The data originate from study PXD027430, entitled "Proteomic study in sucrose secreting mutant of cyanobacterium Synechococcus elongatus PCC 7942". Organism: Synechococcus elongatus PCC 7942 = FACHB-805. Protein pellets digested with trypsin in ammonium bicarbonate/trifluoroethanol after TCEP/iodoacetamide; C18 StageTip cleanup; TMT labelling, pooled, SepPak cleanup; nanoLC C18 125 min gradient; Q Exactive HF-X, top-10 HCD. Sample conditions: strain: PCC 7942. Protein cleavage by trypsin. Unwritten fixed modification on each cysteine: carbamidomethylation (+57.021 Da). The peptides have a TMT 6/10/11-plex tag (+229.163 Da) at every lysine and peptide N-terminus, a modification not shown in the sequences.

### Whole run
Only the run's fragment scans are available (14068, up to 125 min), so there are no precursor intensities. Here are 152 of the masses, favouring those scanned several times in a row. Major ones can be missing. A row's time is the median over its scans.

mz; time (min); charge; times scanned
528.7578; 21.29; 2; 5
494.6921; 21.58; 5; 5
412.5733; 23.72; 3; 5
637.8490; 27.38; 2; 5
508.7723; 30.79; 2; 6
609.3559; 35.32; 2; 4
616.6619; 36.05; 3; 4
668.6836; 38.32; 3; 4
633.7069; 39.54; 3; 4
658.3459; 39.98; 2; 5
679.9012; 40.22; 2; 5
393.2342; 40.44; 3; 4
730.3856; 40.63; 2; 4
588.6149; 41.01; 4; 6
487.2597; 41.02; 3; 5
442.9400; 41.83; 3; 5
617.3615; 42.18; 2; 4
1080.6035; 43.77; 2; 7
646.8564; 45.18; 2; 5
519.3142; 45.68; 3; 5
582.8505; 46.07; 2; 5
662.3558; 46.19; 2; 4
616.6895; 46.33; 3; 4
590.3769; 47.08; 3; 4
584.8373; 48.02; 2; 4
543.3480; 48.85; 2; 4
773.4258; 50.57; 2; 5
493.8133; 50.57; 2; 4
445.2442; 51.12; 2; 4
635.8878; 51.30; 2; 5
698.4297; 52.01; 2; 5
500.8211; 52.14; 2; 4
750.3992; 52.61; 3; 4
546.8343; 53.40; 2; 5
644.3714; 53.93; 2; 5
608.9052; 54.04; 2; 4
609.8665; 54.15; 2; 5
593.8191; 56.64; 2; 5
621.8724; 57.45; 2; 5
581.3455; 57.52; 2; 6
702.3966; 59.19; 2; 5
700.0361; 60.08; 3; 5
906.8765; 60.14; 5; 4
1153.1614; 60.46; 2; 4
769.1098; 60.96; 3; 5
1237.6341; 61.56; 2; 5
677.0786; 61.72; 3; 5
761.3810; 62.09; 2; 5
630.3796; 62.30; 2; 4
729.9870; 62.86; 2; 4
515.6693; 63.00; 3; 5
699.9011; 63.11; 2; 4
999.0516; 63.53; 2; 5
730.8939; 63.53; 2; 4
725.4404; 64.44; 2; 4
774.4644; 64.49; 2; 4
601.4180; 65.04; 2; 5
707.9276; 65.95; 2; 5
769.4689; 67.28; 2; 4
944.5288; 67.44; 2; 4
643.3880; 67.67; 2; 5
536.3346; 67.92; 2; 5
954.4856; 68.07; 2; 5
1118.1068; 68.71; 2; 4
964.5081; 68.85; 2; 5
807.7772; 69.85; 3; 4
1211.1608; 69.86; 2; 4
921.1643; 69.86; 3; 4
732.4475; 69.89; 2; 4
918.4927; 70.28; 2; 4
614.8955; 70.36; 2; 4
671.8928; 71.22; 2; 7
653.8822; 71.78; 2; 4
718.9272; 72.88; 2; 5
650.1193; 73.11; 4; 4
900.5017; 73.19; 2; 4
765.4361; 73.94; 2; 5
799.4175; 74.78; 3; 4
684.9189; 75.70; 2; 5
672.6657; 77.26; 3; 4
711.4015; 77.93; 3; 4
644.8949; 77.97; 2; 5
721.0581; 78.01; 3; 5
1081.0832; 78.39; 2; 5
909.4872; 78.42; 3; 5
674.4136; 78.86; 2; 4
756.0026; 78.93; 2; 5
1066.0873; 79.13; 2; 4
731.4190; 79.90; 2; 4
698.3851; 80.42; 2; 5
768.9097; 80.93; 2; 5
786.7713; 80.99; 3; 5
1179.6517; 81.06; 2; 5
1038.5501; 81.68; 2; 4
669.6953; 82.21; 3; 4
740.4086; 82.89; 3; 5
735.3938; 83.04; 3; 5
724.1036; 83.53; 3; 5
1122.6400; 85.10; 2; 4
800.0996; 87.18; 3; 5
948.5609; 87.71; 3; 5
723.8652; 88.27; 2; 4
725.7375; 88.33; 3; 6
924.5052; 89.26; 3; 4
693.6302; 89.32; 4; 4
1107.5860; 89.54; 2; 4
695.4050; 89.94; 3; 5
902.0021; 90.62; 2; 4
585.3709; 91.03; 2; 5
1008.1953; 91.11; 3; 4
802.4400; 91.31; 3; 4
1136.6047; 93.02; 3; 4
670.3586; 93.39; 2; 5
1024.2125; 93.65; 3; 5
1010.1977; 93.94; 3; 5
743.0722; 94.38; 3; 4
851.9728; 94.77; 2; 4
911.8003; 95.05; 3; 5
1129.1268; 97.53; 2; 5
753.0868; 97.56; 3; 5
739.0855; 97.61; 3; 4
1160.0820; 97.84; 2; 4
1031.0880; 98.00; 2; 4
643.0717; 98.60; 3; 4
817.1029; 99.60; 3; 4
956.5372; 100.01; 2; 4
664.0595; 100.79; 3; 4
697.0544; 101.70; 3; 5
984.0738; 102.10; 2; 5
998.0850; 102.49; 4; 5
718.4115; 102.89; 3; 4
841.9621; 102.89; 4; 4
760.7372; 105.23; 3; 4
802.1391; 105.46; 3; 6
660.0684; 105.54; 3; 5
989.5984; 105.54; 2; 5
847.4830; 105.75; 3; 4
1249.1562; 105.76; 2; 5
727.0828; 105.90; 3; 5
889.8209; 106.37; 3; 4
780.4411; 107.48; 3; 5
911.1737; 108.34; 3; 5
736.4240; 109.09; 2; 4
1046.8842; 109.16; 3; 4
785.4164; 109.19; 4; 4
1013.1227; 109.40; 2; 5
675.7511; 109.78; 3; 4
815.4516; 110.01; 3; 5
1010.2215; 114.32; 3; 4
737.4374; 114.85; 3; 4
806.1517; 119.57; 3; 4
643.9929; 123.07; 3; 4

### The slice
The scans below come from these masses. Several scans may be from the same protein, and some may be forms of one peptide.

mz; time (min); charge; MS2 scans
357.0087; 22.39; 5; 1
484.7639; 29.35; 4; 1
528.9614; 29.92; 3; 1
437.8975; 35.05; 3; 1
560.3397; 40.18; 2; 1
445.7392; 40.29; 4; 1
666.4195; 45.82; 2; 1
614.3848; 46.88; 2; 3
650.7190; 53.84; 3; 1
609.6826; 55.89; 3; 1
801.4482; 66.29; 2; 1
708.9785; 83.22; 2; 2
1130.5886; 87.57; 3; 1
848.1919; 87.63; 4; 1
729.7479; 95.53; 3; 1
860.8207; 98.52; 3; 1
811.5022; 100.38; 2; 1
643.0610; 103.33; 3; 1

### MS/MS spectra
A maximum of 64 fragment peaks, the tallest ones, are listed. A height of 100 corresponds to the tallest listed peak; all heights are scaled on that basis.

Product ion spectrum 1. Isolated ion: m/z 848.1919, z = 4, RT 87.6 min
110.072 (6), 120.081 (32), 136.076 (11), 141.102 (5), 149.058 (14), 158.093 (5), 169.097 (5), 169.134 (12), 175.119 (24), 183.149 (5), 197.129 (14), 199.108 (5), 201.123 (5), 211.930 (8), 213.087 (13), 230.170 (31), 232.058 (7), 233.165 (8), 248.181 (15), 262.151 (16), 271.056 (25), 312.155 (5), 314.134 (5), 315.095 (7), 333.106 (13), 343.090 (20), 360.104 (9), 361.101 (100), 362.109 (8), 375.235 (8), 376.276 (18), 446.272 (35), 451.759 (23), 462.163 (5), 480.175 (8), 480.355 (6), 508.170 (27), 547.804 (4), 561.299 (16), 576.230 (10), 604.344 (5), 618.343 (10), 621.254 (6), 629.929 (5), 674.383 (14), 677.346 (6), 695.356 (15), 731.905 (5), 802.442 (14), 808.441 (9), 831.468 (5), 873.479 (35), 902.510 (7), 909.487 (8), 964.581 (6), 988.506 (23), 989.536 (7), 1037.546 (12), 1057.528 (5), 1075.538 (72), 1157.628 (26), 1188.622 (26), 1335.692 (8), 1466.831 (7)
Peptide call: GFSSSLTQPTDFDPDVPVLPASATIQSVQR, 90%
Labelled peaks: 120.081 imm. F | 158.093 y(1)-NH3 | 175.119 y(1) | 230.170 intact tag | 312.155 internal PDV | 314.134 internal PTD | 451.759 y(8)++ | 576.230 internal PTDFD | 677.346 b(5)-H2O | 695.356 b(5) | 808.441 b(6) | 831.468 y(7) | 902.510 y(8) | 909.487 b(7) | 989.536 y(9) | 1037.546 b(8) | 1157.628 y(11) | 1466.831 y(14)

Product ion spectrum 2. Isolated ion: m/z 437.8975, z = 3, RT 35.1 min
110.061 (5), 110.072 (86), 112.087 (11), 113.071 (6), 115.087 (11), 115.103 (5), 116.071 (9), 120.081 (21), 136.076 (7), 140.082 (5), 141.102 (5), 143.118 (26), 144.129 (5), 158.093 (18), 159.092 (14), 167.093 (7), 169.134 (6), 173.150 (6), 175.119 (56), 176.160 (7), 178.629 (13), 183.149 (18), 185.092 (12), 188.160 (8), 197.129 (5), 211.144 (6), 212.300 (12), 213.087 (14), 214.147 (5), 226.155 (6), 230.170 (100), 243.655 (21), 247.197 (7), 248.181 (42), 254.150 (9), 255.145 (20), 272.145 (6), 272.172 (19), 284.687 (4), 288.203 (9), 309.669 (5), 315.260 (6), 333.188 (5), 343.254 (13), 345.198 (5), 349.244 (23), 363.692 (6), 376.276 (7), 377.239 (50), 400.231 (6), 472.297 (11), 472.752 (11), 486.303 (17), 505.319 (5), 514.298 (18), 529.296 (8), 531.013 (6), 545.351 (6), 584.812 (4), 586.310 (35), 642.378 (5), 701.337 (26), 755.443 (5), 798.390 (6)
Peptide call: FHPDWQPR, 99%
Labelled peaks: 110.072 imm. H | 112.087 imm. R-NH3 | 120.081 imm. F | 158.093 y(1)-NH3 | 159.092 imm. W | 175.119 y(1) | 185.092 internal PD-CO | 213.087 internal PD | 230.170 intact tag | 255.145 y(2)-NH3 | 272.172 y(2) | 349.244 a(1) | 363.692 b(4)++ | 377.239 b(1) | 400.231 y(3) | 486.303 a(2) | 514.298 b(2) | 586.310 y(4) | 701.337 y(5) | 798.390 y(6)

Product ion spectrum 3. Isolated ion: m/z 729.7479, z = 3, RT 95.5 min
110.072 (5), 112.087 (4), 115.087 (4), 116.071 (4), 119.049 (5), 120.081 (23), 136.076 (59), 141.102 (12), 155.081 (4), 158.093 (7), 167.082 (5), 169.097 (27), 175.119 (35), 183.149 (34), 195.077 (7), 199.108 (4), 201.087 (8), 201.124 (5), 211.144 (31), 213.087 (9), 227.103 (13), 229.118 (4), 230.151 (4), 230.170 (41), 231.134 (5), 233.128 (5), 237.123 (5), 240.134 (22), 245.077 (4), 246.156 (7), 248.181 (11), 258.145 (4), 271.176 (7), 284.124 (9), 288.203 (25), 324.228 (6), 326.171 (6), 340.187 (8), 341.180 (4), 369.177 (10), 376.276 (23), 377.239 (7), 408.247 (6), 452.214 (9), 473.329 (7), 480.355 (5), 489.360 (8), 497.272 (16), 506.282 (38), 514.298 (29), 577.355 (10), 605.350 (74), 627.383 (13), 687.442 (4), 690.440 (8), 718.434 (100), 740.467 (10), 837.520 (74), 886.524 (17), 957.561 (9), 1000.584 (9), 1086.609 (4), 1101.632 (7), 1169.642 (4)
Peptide call: FEVIPAAETYPLLPELR, 99%
Labelled peaks: 112.087 imm. R-NH3 | 120.081 imm. F | 136.076 imm. Y | 141.102 internal PA-CO | 158.093 y(1)-NH3 | 169.097 internal PA | 175.119 y(1) | 183.149 internal IP-CO | 199.108 internal PE-CO | 201.087 internal AE | 201.124 internal EV-CO | 211.144 internal IP | 227.103 internal PE | 229.118 internal EV | 230.170 intact tag | 240.134 internal PAA | 271.176 y(2)-NH3 | 288.203 y(2) | 324.228 internal PLL | 340.187 internal LPE | 369.177 internal PAAE | 377.239 b(1) | 497.272 y(4)-NH3 | 506.282 b(2) | 514.298 y(4) | 577.355 a(3) | 605.350 b(3) | 627.383 y(5) | 690.440 a(4) | 718.434 b(4) | 740.467 y(6) | 837.520 y(7) | 886.524 b(6) | 957.561 b(7) | 1000.584 y(8) | 1086.609 b(8) | 1101.632 y(9) | 1169.642 b(9)-H2O

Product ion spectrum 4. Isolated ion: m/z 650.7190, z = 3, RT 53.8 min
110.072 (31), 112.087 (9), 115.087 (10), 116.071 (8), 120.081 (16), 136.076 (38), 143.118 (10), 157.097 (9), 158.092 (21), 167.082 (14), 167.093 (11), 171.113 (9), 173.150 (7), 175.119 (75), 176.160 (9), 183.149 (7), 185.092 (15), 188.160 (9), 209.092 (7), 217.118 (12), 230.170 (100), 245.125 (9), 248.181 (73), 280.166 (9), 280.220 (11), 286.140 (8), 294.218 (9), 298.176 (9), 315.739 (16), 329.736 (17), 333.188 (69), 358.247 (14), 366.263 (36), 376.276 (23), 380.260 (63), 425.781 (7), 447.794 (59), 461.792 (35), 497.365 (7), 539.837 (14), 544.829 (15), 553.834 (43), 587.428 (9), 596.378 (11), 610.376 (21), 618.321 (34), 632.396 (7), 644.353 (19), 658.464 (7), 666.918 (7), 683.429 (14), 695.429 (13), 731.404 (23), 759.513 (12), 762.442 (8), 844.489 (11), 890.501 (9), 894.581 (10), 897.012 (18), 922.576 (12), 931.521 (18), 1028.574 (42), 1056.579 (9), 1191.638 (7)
Peptide call: KATYPSLLGLDASR, 99%
Labelled peaks: 112.087 imm. R-NH3 | 136.076 imm. Y | 143.118 internal LG-CO | 157.097 internal PS-CO | 158.092 y(1)-NH3 | 167.082 internal PS-H2O | 171.113 internal LG | 175.119 y(1) | 185.092 internal PS | 230.170 intact tag | 245.125 y(2)-NH3 | 280.166 internal PSL-H2O | 286.140 internal GLD | 294.218 b(1)++ | 298.176 internal PSL | 329.736 b(2)++ | 333.188 y(3) | 380.260 b(3)++ | 461.792 b(4)++ | 544.829 b(6)-H2O++ | 553.834 b(6)++ | 587.428 b(1) | 610.376 b(7)++ | 618.321 y(6) | 658.464 b(2) | 666.918 b(8)++ | 695.429 b(9)++ | 731.404 y(7) | 759.513 b(3) | 844.489 y(8) | 894.581 a(4) | 922.576 b(4) | 931.521 y(9) | 1028.574 y(10) | 1191.638 y(11)

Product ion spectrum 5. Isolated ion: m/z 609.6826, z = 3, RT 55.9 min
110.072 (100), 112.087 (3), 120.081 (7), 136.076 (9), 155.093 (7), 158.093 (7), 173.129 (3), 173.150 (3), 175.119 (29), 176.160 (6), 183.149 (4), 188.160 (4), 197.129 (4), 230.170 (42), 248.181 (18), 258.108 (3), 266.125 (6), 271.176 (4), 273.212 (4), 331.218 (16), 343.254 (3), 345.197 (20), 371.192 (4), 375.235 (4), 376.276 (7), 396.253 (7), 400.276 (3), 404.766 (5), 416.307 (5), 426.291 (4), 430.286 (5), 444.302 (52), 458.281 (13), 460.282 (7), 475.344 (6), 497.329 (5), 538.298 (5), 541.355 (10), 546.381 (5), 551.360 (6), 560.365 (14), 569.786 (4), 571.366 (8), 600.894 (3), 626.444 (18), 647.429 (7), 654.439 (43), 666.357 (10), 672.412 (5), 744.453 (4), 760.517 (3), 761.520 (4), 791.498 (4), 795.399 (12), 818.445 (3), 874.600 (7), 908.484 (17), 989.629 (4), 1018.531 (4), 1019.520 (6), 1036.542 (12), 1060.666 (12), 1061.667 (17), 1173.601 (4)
Peptide call: TLPIHQLEQYSLR, 99%
Labelled peaks: 110.072 imm. H | 112.087 imm. R-NH3 | 136.076 imm. Y | 158.093 y(1)-NH3 | 175.119 y(1) | 230.170 intact tag | 258.108 internal EQ | 266.125 internal HQ | 271.176 y(2)-NH3 | 331.218 b(1) | 371.192 internal QLE | 375.235 y(3) | 396.253 b(5)++ | 416.307 a(2) | 426.291 b(2)-H2O | 444.302 b(2) | 460.282 b(6)++ | 538.298 y(4) | 541.355 b(3) | 626.444 a(4) | 654.439 b(4) | 666.357 y(5) | 791.498 b(5) | 795.399 y(6) | 818.445 b(12)-NH3++ | 908.484 y(7) | 1018.531 y(8)-H2O | 1019.520 y(8)-NH3 | 1036.542 y(8) | 1173.601 y(9)

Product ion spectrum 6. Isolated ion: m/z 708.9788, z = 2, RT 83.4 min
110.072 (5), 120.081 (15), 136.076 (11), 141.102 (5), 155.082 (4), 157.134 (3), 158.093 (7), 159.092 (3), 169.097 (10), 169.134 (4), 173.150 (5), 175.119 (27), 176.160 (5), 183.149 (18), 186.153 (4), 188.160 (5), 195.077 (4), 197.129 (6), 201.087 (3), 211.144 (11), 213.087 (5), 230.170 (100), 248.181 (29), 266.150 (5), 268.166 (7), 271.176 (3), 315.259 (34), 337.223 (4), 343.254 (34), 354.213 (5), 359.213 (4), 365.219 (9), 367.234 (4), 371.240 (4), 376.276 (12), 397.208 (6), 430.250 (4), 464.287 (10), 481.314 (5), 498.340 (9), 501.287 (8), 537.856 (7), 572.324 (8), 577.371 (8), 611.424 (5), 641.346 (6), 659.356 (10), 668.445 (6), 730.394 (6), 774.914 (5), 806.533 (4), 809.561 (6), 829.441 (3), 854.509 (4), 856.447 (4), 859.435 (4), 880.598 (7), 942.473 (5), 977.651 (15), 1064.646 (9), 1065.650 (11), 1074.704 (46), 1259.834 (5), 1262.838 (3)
Peptide call: LPPAVVLPIIR, 99%
Labelled peaks: 158.093 y(1)-NH3 | 175.119 y(1) | 230.170 intact tag | 266.150 internal PPA | 268.166 internal PAV | 271.176 y(2)-NH3 | 315.259 a(1) | 343.254 b(1) | 365.219 internal PPAV | 367.234 internal PAVV | 464.287 internal PPAVV | 481.314 y(4)-NH3 | 498.340 y(4) | 537.856 y(10)++ | 577.371 internal PPAVVL | 611.424 y(5) | 806.533 b(6) | 809.561 y(7) | 880.598 y(8) | 977.651 y(9) | 1074.704 y(10)

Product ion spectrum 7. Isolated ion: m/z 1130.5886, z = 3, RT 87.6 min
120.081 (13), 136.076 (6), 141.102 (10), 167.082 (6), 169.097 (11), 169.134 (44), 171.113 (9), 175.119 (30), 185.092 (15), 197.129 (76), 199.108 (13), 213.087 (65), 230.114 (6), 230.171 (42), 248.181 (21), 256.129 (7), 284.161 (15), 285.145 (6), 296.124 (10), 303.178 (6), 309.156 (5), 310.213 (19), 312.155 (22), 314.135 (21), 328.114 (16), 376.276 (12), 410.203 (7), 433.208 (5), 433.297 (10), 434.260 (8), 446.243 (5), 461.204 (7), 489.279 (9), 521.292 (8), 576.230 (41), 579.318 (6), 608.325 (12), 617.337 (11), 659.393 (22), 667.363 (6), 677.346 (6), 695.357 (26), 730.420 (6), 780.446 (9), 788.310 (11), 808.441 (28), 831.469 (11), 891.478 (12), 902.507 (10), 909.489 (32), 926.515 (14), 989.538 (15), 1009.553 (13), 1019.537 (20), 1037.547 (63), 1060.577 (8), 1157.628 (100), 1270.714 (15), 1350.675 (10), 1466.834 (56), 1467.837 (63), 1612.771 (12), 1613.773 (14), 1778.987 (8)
The same neutral mass as scan 1, in a different charge state and at about the same time. Shared peaks include scan 1's b(7), b(8), y(1), y(7), y(8), y(9), y(11) and y(14).
Peptide call: GFSSSLTQPTDFDPDVPVLPASATIQSVQR, 99%
Labelled peaks: 120.081 imm. F | 141.102 internal PA-CO | 169.097 internal PA | 169.134 internal VP-CO | 171.113 internal PT-CO | 175.119 y(1) | 185.092 internal DP-CO | 197.129 internal VP | 199.108 internal PT | 213.087 internal DP | 230.114 internal TQ | 230.171 intact tag | 256.129 internal PAS | 296.124 internal PTD-H2O | 303.178 y(2) | 310.213 internal PVL | 312.155 internal PDV | 314.135 internal PTD | 328.114 internal DPD | 434.260 b(2) | 461.204 internal PTDF | 489.279 y(4) | 521.292 b(3) | 576.230 internal PTDFD | 579.318 y(11)++ | 608.325 b(4) | 617.337 y(5) | 667.363 a(5) | 677.346 b(5)-H2O | 695.357 b(5) | 730.420 y(6) | 780.446 a(6) | 808.441 b(6) | 831.469 y(7) | 891.478 b(7)-H2O | 902.507 y(8) | 909.489 b(7) | 989.538 y(9) | 1009.553 a(8) | 1019.537 b(8)-H2O | 1037.547 b(8) | 1060.577 y(10) | 1157.628 y(11) | 1270.714 y(12) | 1350.675 b(11) | 1466.834 y(14) | 1467.837 y(14) isotope | 1612.771 b(13) | 1613.773 b(13) isotope

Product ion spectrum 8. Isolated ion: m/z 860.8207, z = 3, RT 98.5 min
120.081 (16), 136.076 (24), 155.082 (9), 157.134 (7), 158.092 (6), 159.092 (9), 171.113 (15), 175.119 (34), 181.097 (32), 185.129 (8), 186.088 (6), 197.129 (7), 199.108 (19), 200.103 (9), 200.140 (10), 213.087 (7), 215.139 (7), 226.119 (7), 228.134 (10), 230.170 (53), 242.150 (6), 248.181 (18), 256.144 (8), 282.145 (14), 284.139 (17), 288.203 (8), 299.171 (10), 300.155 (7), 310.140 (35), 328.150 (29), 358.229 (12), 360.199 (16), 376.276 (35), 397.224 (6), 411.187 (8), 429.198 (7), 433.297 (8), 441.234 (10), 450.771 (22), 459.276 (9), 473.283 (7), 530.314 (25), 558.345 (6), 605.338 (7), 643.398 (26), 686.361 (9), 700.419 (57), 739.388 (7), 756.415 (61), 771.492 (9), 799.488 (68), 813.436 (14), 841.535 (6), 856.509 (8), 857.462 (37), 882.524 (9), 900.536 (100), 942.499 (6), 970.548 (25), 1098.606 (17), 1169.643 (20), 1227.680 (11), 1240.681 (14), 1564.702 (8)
Peptide call: QTALGVTPTELAAQLTPWLGQR, 99%
Labelled peaks: 157.134 internal AL-CO | 158.092 y(1)-NH3 | 159.092 imm. W | 171.113 internal LG | 175.119 y(1) | 181.097 internal TP-H2O | 185.129 internal AL | 186.088 internal GQ | 197.129 internal LT-H2O | 199.108 internal TP | 200.103 internal AQ | 215.139 internal LT | 230.170 intact tag | 242.150 internal QL | 256.144 internal PW-CO | 282.145 internal TPT-H2O | 284.139 internal PW | 299.171 internal LGQ | 300.155 internal TPT | 310.140 internal PTE-H2O | 328.150 internal PTE | 358.229 b(1) | 360.199 y(3) | 397.224 internal PWL | 429.198 internal TPTE | 441.234 internal PTEL | 459.276 b(2) | 473.283 y(4) | 530.314 b(3) | 643.398 b(4) | 700.419 b(5) | 739.388 y(6)-NH3 | 756.415 y(6) | 771.492 a(6) | 799.488 b(6) | 857.462 y(7) | 882.524 b(7)-H2O | 900.536 b(7) | 970.548 y(8) | 1098.606 y(9) | 1169.643 y(10) | 1227.680 b(10) | 1240.681 y(11)

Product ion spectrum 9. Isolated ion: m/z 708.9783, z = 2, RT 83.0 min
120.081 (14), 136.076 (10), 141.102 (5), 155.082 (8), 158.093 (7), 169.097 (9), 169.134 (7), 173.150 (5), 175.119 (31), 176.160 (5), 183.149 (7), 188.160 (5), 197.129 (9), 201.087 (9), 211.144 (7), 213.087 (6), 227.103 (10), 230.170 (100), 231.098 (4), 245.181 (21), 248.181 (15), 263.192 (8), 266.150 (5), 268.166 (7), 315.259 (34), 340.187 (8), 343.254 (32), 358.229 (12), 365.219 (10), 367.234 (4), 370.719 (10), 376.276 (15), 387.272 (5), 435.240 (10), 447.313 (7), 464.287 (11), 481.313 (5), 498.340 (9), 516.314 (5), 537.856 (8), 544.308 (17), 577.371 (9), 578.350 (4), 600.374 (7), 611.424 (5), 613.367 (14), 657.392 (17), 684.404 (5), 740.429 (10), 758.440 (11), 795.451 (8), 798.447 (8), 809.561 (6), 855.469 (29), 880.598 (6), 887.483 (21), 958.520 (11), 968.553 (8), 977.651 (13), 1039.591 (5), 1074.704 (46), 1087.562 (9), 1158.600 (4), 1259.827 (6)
The same precursor as scan 6 and at about the same time. The peaks in common include scan 6's y(1), y(4), y(5), y(7), y(8), y(9), y(10) and y(10)++.
Peptide call: LPPAVVLPIIR, 99%
Labelled peaks: 158.093 y(1)-NH3 | 175.119 y(1) | 230.170 intact tag | 266.150 internal PPA | 268.166 internal PAV | 315.259 a(1) | 343.254 b(1) | 365.219 internal PPAV | 367.234 internal PAVV | 464.287 internal PPAVV | 481.313 y(4)-NH3 | 498.340 y(4) | 537.856 y(10)++ | 577.371 internal PPAVVL | 611.424 y(5) | 809.561 y(7) | 880.598 y(8) | 977.651 y(9) | 1074.704 y(10)
Looks chimeric with: QWLTEAEALGNAPELVR, charge 3, m/z 709.39; its peaks: 387.272 y(3) | 516.314 y(4) | 544.308 b(2) | 613.367 y(5) | 657.392 b(3) | 684.404 y(6) | 758.440 b(4) | 798.447 y(7) | 855.469 y(8) | 887.483 b(5) | 958.520 b(6) | 968.553 y(9) | 1039.591 y(10) | 1087.562 b(7) | 1158.600 b(8)

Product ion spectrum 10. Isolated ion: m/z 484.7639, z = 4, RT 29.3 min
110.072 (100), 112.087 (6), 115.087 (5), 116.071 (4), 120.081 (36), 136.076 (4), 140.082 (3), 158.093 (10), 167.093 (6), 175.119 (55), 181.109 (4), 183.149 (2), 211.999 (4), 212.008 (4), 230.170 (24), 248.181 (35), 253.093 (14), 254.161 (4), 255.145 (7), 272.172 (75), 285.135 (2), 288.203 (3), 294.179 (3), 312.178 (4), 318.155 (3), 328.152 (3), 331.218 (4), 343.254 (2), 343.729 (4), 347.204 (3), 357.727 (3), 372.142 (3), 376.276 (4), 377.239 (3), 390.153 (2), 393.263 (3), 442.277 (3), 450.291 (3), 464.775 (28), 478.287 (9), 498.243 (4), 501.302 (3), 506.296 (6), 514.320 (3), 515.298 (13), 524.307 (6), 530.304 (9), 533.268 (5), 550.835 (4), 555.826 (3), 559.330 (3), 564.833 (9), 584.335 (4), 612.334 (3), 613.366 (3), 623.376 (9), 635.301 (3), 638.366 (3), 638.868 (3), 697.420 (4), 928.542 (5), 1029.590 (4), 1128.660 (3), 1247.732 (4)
Peptide call: RTGGLVDTVFHHDPR, 99%
Labelled peaks: 110.072 imm. H | 112.087 imm. R-NH3 | 120.081 imm. F | 158.093 y(1)-NH3 | 175.119 y(1) | 230.170 intact tag | 253.093 internal HD | 254.161 y(2)-H2O | 255.145 y(2)-NH3 | 272.172 y(2) | 285.135 internal FH | 357.727 b(5)++ | 390.153 internal HHD | 464.775 b(7)++ | 506.296 b(8)-H2O++ | 515.298 b(8)++ | 555.826 b(9)-H2O++ | 564.833 b(9)++ | 584.335 b(4)-NH3 | 638.366 b(10)++ | 638.868 b(10)++ isotope | 697.420 b(5)-NH3 | 928.542 b(7) | 1029.590 b(8) | 1128.660 b(9)

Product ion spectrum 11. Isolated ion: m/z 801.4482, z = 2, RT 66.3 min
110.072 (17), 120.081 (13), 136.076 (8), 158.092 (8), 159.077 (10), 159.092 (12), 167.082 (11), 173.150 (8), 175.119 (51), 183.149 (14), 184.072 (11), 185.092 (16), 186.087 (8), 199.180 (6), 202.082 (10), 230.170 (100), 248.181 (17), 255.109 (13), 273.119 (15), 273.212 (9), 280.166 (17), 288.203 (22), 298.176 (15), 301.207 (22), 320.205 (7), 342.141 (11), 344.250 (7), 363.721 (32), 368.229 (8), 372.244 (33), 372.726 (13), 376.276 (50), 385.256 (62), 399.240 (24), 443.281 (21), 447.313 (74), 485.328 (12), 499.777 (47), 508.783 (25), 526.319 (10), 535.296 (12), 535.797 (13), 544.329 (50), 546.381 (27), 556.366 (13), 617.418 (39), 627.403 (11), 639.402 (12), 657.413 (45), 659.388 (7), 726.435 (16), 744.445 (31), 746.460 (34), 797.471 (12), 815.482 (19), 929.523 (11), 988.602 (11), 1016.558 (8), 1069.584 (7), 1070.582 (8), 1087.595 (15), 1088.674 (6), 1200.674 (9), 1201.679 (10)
Peptide call: AAIAAFGAEADPLR, 99%
Labelled peaks: 120.081 imm. F | 158.092 y(1)-NH3 | 175.119 y(1) | 230.170 intact tag | 273.212 a(1) | 288.203 y(2) | 301.207 b(1) | 344.250 a(2) | 368.229 y(3)-NH3 | 372.244 b(2) | 385.256 y(3) | 485.328 b(3) | 556.366 b(4) | 627.403 b(5)

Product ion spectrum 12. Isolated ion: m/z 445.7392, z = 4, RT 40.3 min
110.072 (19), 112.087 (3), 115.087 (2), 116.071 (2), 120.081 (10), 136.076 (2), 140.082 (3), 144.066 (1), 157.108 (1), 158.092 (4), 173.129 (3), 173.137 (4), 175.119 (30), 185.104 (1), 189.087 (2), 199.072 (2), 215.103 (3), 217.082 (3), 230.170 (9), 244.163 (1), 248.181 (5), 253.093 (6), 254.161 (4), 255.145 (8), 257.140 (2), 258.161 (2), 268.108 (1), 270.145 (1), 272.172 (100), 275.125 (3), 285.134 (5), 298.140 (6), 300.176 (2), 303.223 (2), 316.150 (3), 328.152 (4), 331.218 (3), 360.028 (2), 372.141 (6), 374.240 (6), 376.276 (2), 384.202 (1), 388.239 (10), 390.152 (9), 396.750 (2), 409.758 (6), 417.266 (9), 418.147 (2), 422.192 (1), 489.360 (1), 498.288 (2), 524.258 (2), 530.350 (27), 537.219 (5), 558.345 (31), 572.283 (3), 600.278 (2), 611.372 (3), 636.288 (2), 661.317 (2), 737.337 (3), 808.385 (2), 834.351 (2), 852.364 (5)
Peptide call: TGGLVDTVFHHDPR, 99%
Labelled peaks: 110.072 imm. H | 112.087 imm. R-NH3 | 120.081 imm. F | 157.108 y(1)-H2O | 158.092 y(1)-NH3 | 175.119 y(1) | 189.087 internal DT-CO | 199.072 internal DT-H2O | 215.103 internal VD | 217.082 internal DT | 230.170 intact tag | 253.093 internal HD | 254.161 y(2)-H2O | 255.145 y(2)-NH3 | 257.140 internal FH-CO | 272.172 y(2) | 275.125 internal HH | 285.134 internal FH | 298.140 internal VDT-H2O | 303.223 a(1) | 316.150 internal VDT | 331.218 b(1) | 384.202 internal VFH | 388.239 b(2) | 390.152 internal HHD | 417.266 a(3) | 422.192 internal FHH | 524.258 y(4) | 530.350 a(4) | 537.219 internal FHHD | 558.345 b(4) | 661.317 y(5) | 808.385 y(6)

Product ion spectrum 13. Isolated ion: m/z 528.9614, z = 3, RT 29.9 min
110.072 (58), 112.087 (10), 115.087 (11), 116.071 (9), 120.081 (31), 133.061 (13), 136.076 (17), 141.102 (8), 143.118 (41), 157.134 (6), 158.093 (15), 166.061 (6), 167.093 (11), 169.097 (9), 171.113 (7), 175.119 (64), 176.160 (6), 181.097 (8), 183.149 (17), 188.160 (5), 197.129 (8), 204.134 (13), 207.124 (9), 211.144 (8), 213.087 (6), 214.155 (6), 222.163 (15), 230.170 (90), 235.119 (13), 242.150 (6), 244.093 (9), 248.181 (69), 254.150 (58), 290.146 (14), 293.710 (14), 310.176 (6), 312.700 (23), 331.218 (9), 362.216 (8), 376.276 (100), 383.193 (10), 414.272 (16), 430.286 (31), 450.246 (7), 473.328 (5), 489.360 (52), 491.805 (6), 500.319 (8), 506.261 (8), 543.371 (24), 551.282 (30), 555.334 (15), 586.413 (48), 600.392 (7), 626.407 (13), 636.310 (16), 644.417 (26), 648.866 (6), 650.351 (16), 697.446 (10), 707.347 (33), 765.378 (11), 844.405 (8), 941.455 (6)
Peptide call: TVITPHAGEFQR, 99%
Labelled peaks: 110.072 imm. H | 112.087 imm. R-NH3 | 120.081 imm. F | 158.093 y(1)-NH3 | 175.119 y(1) | 230.170 intact tag | 290.146 y(4)++ | 331.218 b(1) | 430.286 b(2) | 450.246 y(3) | 543.371 b(3) | 626.407 b(4)-H2O | 636.310 y(5) | 644.417 b(4) | 707.347 y(6) | 844.405 y(7) | 941.455 y(8)

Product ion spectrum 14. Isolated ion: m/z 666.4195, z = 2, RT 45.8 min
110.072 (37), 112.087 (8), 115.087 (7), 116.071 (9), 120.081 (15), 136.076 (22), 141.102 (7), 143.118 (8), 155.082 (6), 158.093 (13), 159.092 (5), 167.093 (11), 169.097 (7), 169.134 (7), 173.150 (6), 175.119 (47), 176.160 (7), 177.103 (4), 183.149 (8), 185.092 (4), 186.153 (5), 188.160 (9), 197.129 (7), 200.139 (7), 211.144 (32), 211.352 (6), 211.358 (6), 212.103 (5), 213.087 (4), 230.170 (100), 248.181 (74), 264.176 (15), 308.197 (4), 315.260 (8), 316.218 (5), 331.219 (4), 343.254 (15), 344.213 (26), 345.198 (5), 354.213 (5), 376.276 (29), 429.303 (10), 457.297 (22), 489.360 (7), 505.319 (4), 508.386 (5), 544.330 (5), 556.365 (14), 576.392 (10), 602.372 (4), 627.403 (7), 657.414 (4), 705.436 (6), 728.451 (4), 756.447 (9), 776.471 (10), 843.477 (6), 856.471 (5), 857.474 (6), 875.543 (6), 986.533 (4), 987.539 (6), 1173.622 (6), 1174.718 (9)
Peptide call: NLVAESIK, 99%
Labelled peaks: 230.170 intact tag | 316.218 a(1) | 344.213 b(1) | 376.276 y(1) | 429.303 a(2) | 457.297 b(2) | 489.360 y(2) | 556.365 b(3) | 576.392 y(3) | 627.403 b(4) | 657.414 p-H2O++ | 705.436 y(4) | 728.451 a(5) | 756.447 b(5) | 776.471 y(5) | 843.477 b(6) | 875.543 y(6)

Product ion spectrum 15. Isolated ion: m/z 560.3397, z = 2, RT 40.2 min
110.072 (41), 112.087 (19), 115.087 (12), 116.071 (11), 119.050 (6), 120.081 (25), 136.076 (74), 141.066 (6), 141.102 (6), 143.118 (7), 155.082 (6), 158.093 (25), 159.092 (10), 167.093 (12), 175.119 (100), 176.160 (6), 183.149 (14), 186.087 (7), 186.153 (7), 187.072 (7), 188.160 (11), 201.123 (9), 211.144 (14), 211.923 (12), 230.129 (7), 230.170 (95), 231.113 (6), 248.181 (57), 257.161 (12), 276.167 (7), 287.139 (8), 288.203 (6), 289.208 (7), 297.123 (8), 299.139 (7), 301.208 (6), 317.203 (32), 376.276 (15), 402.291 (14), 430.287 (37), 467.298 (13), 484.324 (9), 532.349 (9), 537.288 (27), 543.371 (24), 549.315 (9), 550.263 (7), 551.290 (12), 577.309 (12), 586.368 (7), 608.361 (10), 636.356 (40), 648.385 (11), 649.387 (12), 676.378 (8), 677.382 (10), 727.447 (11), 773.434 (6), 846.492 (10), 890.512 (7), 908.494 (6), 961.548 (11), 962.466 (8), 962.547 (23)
Peptide call: YGSVPIVR, 99%
Labelled peaks: 112.087 imm. R-NH3 | 136.076 imm. Y | 158.093 y(1)-NH3 | 175.119 y(1) | 230.170 intact tag | 257.161 y(2)-NH3 | 467.298 y(4)-NH3 | 484.324 y(4) | 537.288 b(3) | 608.361 a(4) | 636.356 b(4) | 727.447 y(7) | 846.492 b(6)

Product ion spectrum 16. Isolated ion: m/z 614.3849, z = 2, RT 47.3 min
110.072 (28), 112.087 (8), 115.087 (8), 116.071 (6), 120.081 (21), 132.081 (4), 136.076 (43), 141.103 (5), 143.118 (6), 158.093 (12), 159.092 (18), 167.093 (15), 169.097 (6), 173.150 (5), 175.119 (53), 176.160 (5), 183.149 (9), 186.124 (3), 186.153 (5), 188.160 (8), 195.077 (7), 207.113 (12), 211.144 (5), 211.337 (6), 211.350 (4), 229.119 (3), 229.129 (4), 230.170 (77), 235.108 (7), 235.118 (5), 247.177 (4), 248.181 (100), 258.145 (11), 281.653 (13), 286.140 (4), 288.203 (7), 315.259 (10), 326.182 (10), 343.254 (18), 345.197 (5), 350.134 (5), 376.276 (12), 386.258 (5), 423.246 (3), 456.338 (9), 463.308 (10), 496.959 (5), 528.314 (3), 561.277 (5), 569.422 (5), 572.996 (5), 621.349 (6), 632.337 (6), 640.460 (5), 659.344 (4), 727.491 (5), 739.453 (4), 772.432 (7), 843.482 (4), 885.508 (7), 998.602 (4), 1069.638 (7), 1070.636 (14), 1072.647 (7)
Peptide call: LILASASPAR, 99%
Labelled peaks: 112.087 imm. R-NH3 | 158.093 y(1)-NH3 | 175.119 y(1) | 229.129 y(2)-NH3 | 230.170 intact tag | 315.259 a(1) | 326.182 y(3)-NH3 | 343.254 b(1) | 456.338 b(2) | 569.422 b(3) | 640.460 b(4) | 659.344 y(7) | 727.491 b(5) | 772.432 y(8) | 885.508 y(9)

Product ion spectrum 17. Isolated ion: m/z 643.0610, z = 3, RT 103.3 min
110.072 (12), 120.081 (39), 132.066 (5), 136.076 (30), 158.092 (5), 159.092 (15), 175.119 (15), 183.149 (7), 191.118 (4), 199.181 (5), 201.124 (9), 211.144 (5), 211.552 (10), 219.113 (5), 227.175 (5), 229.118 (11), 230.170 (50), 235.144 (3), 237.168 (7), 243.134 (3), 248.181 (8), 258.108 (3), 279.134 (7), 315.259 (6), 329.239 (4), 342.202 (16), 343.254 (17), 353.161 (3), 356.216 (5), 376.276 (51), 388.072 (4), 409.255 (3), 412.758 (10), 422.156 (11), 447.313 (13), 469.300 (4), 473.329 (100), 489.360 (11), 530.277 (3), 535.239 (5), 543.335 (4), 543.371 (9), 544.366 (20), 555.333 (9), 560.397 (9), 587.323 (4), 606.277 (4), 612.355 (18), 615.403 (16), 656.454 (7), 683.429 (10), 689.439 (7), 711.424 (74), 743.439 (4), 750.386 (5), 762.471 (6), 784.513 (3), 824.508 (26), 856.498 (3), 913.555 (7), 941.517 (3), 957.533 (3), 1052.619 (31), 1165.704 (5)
Peptide call: LPDGVILDLFAAPK, 99%
Labelled peaks: 120.081 imm. F | 191.118 internal FA-CO | 199.181 internal IL-CO | 201.124 internal LD-CO | 219.113 internal FA | 227.175 internal IL | 229.118 internal LD | 230.170 intact tag | 237.168 y(2)++ | 315.259 a(1) | 342.202 internal ILD | 343.254 b(1) | 376.276 y(1) | 473.329 y(2) | 543.335 y(8)-H2O++ | 544.366 y(3) | 555.333 b(3) | 612.355 b(4) | 615.403 y(4) | 683.429 a(5) | 711.424 b(5) | 762.471 y(5) | 824.508 b(6) | 1052.619 b(8) | 1165.704 b(9)

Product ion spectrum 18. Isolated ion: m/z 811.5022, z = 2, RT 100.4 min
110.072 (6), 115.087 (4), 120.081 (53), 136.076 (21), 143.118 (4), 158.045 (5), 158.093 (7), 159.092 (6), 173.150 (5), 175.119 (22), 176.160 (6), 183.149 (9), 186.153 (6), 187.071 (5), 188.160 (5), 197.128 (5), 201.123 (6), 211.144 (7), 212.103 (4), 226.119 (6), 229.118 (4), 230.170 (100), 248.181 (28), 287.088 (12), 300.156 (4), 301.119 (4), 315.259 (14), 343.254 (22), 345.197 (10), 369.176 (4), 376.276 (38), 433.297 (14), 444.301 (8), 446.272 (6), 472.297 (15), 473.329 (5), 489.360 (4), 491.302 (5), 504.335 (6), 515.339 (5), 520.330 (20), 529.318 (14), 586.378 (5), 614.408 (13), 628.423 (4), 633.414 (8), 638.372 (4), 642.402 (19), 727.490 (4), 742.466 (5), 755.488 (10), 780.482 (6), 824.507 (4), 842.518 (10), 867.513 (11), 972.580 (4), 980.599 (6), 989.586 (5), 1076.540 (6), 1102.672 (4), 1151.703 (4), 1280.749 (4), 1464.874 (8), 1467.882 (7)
Peptide call: LEGLLSFISGK, 99%
Labelled peaks: 120.081 imm. F | 187.071 internal EG | 201.123 internal LS | 230.170 intact tag | 300.156 internal EGL | 315.259 a(1) | 343.254 b(1) | 376.276 y(1) | 433.297 y(2) | 444.301 a(2) | 472.297 b(2) | 520.330 y(3) | 529.318 b(3) | 614.408 a(4) | 633.414 y(4) | 642.402 b(4) | 727.490 a(5) | 755.488 b(5) | 780.482 y(5) | 824.507 b(6)-H2O | 842.518 b(6) | 867.513 y(6) | 980.599 y(7) | 989.586 b(7) | 1102.672 b(8)

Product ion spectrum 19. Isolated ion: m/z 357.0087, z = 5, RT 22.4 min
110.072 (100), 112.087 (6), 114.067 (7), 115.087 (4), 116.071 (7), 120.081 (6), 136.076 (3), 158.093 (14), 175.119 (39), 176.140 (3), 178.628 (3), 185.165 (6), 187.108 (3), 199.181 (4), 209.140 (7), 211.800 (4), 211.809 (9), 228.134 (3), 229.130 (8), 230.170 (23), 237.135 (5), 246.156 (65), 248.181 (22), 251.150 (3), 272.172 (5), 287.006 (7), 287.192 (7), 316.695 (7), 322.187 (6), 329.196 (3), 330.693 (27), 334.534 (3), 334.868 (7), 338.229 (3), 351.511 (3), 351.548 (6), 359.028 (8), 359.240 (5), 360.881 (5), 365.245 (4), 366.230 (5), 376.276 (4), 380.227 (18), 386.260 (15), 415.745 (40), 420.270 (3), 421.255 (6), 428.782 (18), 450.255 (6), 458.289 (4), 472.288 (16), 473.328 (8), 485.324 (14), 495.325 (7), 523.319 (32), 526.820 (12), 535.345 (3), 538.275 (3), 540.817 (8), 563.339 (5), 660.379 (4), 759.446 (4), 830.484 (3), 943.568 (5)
Peptide call: GVHHVALHVQDLAR, 99%
Labelled peaks: 110.072 imm. H | 112.087 imm. R-NH3 | 158.093 y(1)-NH3 | 175.119 y(1) | 209.140 internal VH-CO | 228.134 internal VQ | 229.130 y(2)-NH3 | 230.170 intact tag | 237.135 internal VH | 246.156 y(2) | 251.150 internal LH | 287.192 b(1) | 322.187 internal ALH | 330.693 b(4)++ | 359.240 y(3) | 360.881 b(8)+++ | 380.227 b(5)++ | 386.260 b(2) | 415.745 b(6)++ | 421.255 internal HVAL | 472.288 b(7)++ | 495.325 a(3) | 523.319 b(3) | 540.817 b(8)++ | 660.379 b(4) | 759.446 b(5) | 830.484 b(6) | 943.568 b(7)

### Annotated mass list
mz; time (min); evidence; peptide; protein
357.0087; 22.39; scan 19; GVHHVALHVQDLAR; VOC domain-containing protein (Q31QR5)
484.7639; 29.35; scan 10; RTGGLVDTVFHHDPR; glgA
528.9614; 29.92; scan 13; TVITPHAGEFQR; nnrE
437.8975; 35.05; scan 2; FHPDWQPR; Phosphatidylglycerol lysyltransferase C-terminal domain-containing protein (Q31Q13)
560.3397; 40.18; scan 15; YGSVPIVR; glgA
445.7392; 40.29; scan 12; TGGLVDTVFHHDPR; glgA
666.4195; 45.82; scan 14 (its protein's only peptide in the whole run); NLVAESIK; dhg2 (rests on one peptide)
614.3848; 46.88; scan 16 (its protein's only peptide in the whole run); LILASASPAR; Synpcc7942_0209 (rests on one peptide)
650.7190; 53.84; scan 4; KATYPSLLGLDASR; dimethylallyltranstransferase (Q31Q61)
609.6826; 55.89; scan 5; TLPIHQLEQYSLR; DUF7734 domain-containing protein (Q31RC4)
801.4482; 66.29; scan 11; AAIAAFGAEADPLR; dimethylallyltranstransferase (Q31Q61)
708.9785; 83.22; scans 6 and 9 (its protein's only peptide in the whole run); LPPAVVLPIIR; NaH1 (rests on one peptide)
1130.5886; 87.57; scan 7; GFSSSLTQPTDFDPDVPVLPASATIQSVQR; DUF7734 domain-containing protein (Q31RC4)
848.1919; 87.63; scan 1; GFSSSLTQPTDFDPDVPVLPASATIQSVQR; DUF7734 domain-containing protein (Q31RC4)
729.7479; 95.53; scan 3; FEVIPAAETYPLLPELR; Phosphatidylglycerol lysyltransferase C-terminal domain-containing protein (Q31Q13)
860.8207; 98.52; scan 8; QTALGVTPTELAAQLTPWLGQR; nnrE
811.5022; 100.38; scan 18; LEGLLSFISGK; glgA
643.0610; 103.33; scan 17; LPDGVILDLFAAPK; VOC domain-containing protein (Q31QR5)

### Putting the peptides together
- Scans 1, 5 and 7: 2 peptides of DUF7734 domain-containing protein (Synpcc7942_0363, Q31RC4). These scans cover residues 2-14 and 38-67 of its 94 residues.
- Scans 2 and 3: 2 peptides of Phosphatidylglycerol lysyltransferase C-terminal domain-containing protein (Synpcc7942_0824, Q31Q13). These scans cover residues 373-389 and 527-534 of its 568 residues.
- Scans 4 and 11: 2 peptides of dimethylallyltranstransferase (Synpcc7942_0776, Q31Q61). These scans cover residues 252-265 and 277-290 of its 301 residues.
- Scans 8 and 13: 2 peptides of Bifunctional NAD(P)H-hydrate repair enzyme (nnrE, Q31NR6). These scans cover residues 376-387 and 479-500 of its 511 residues.
- Scans 10, 12, 15 and 18: 4 peptides of Glycogen synthase (glgA, Q935Y7). These scans cover residues 210-220 and 370-392 of its 465 residues.
- Scans 17 and 19: 2 peptides of VOC domain-containing protein (Synpcc7942_0572, Q31QR5). These scans cover residues 12-25 and 62-75 of its 146 residues.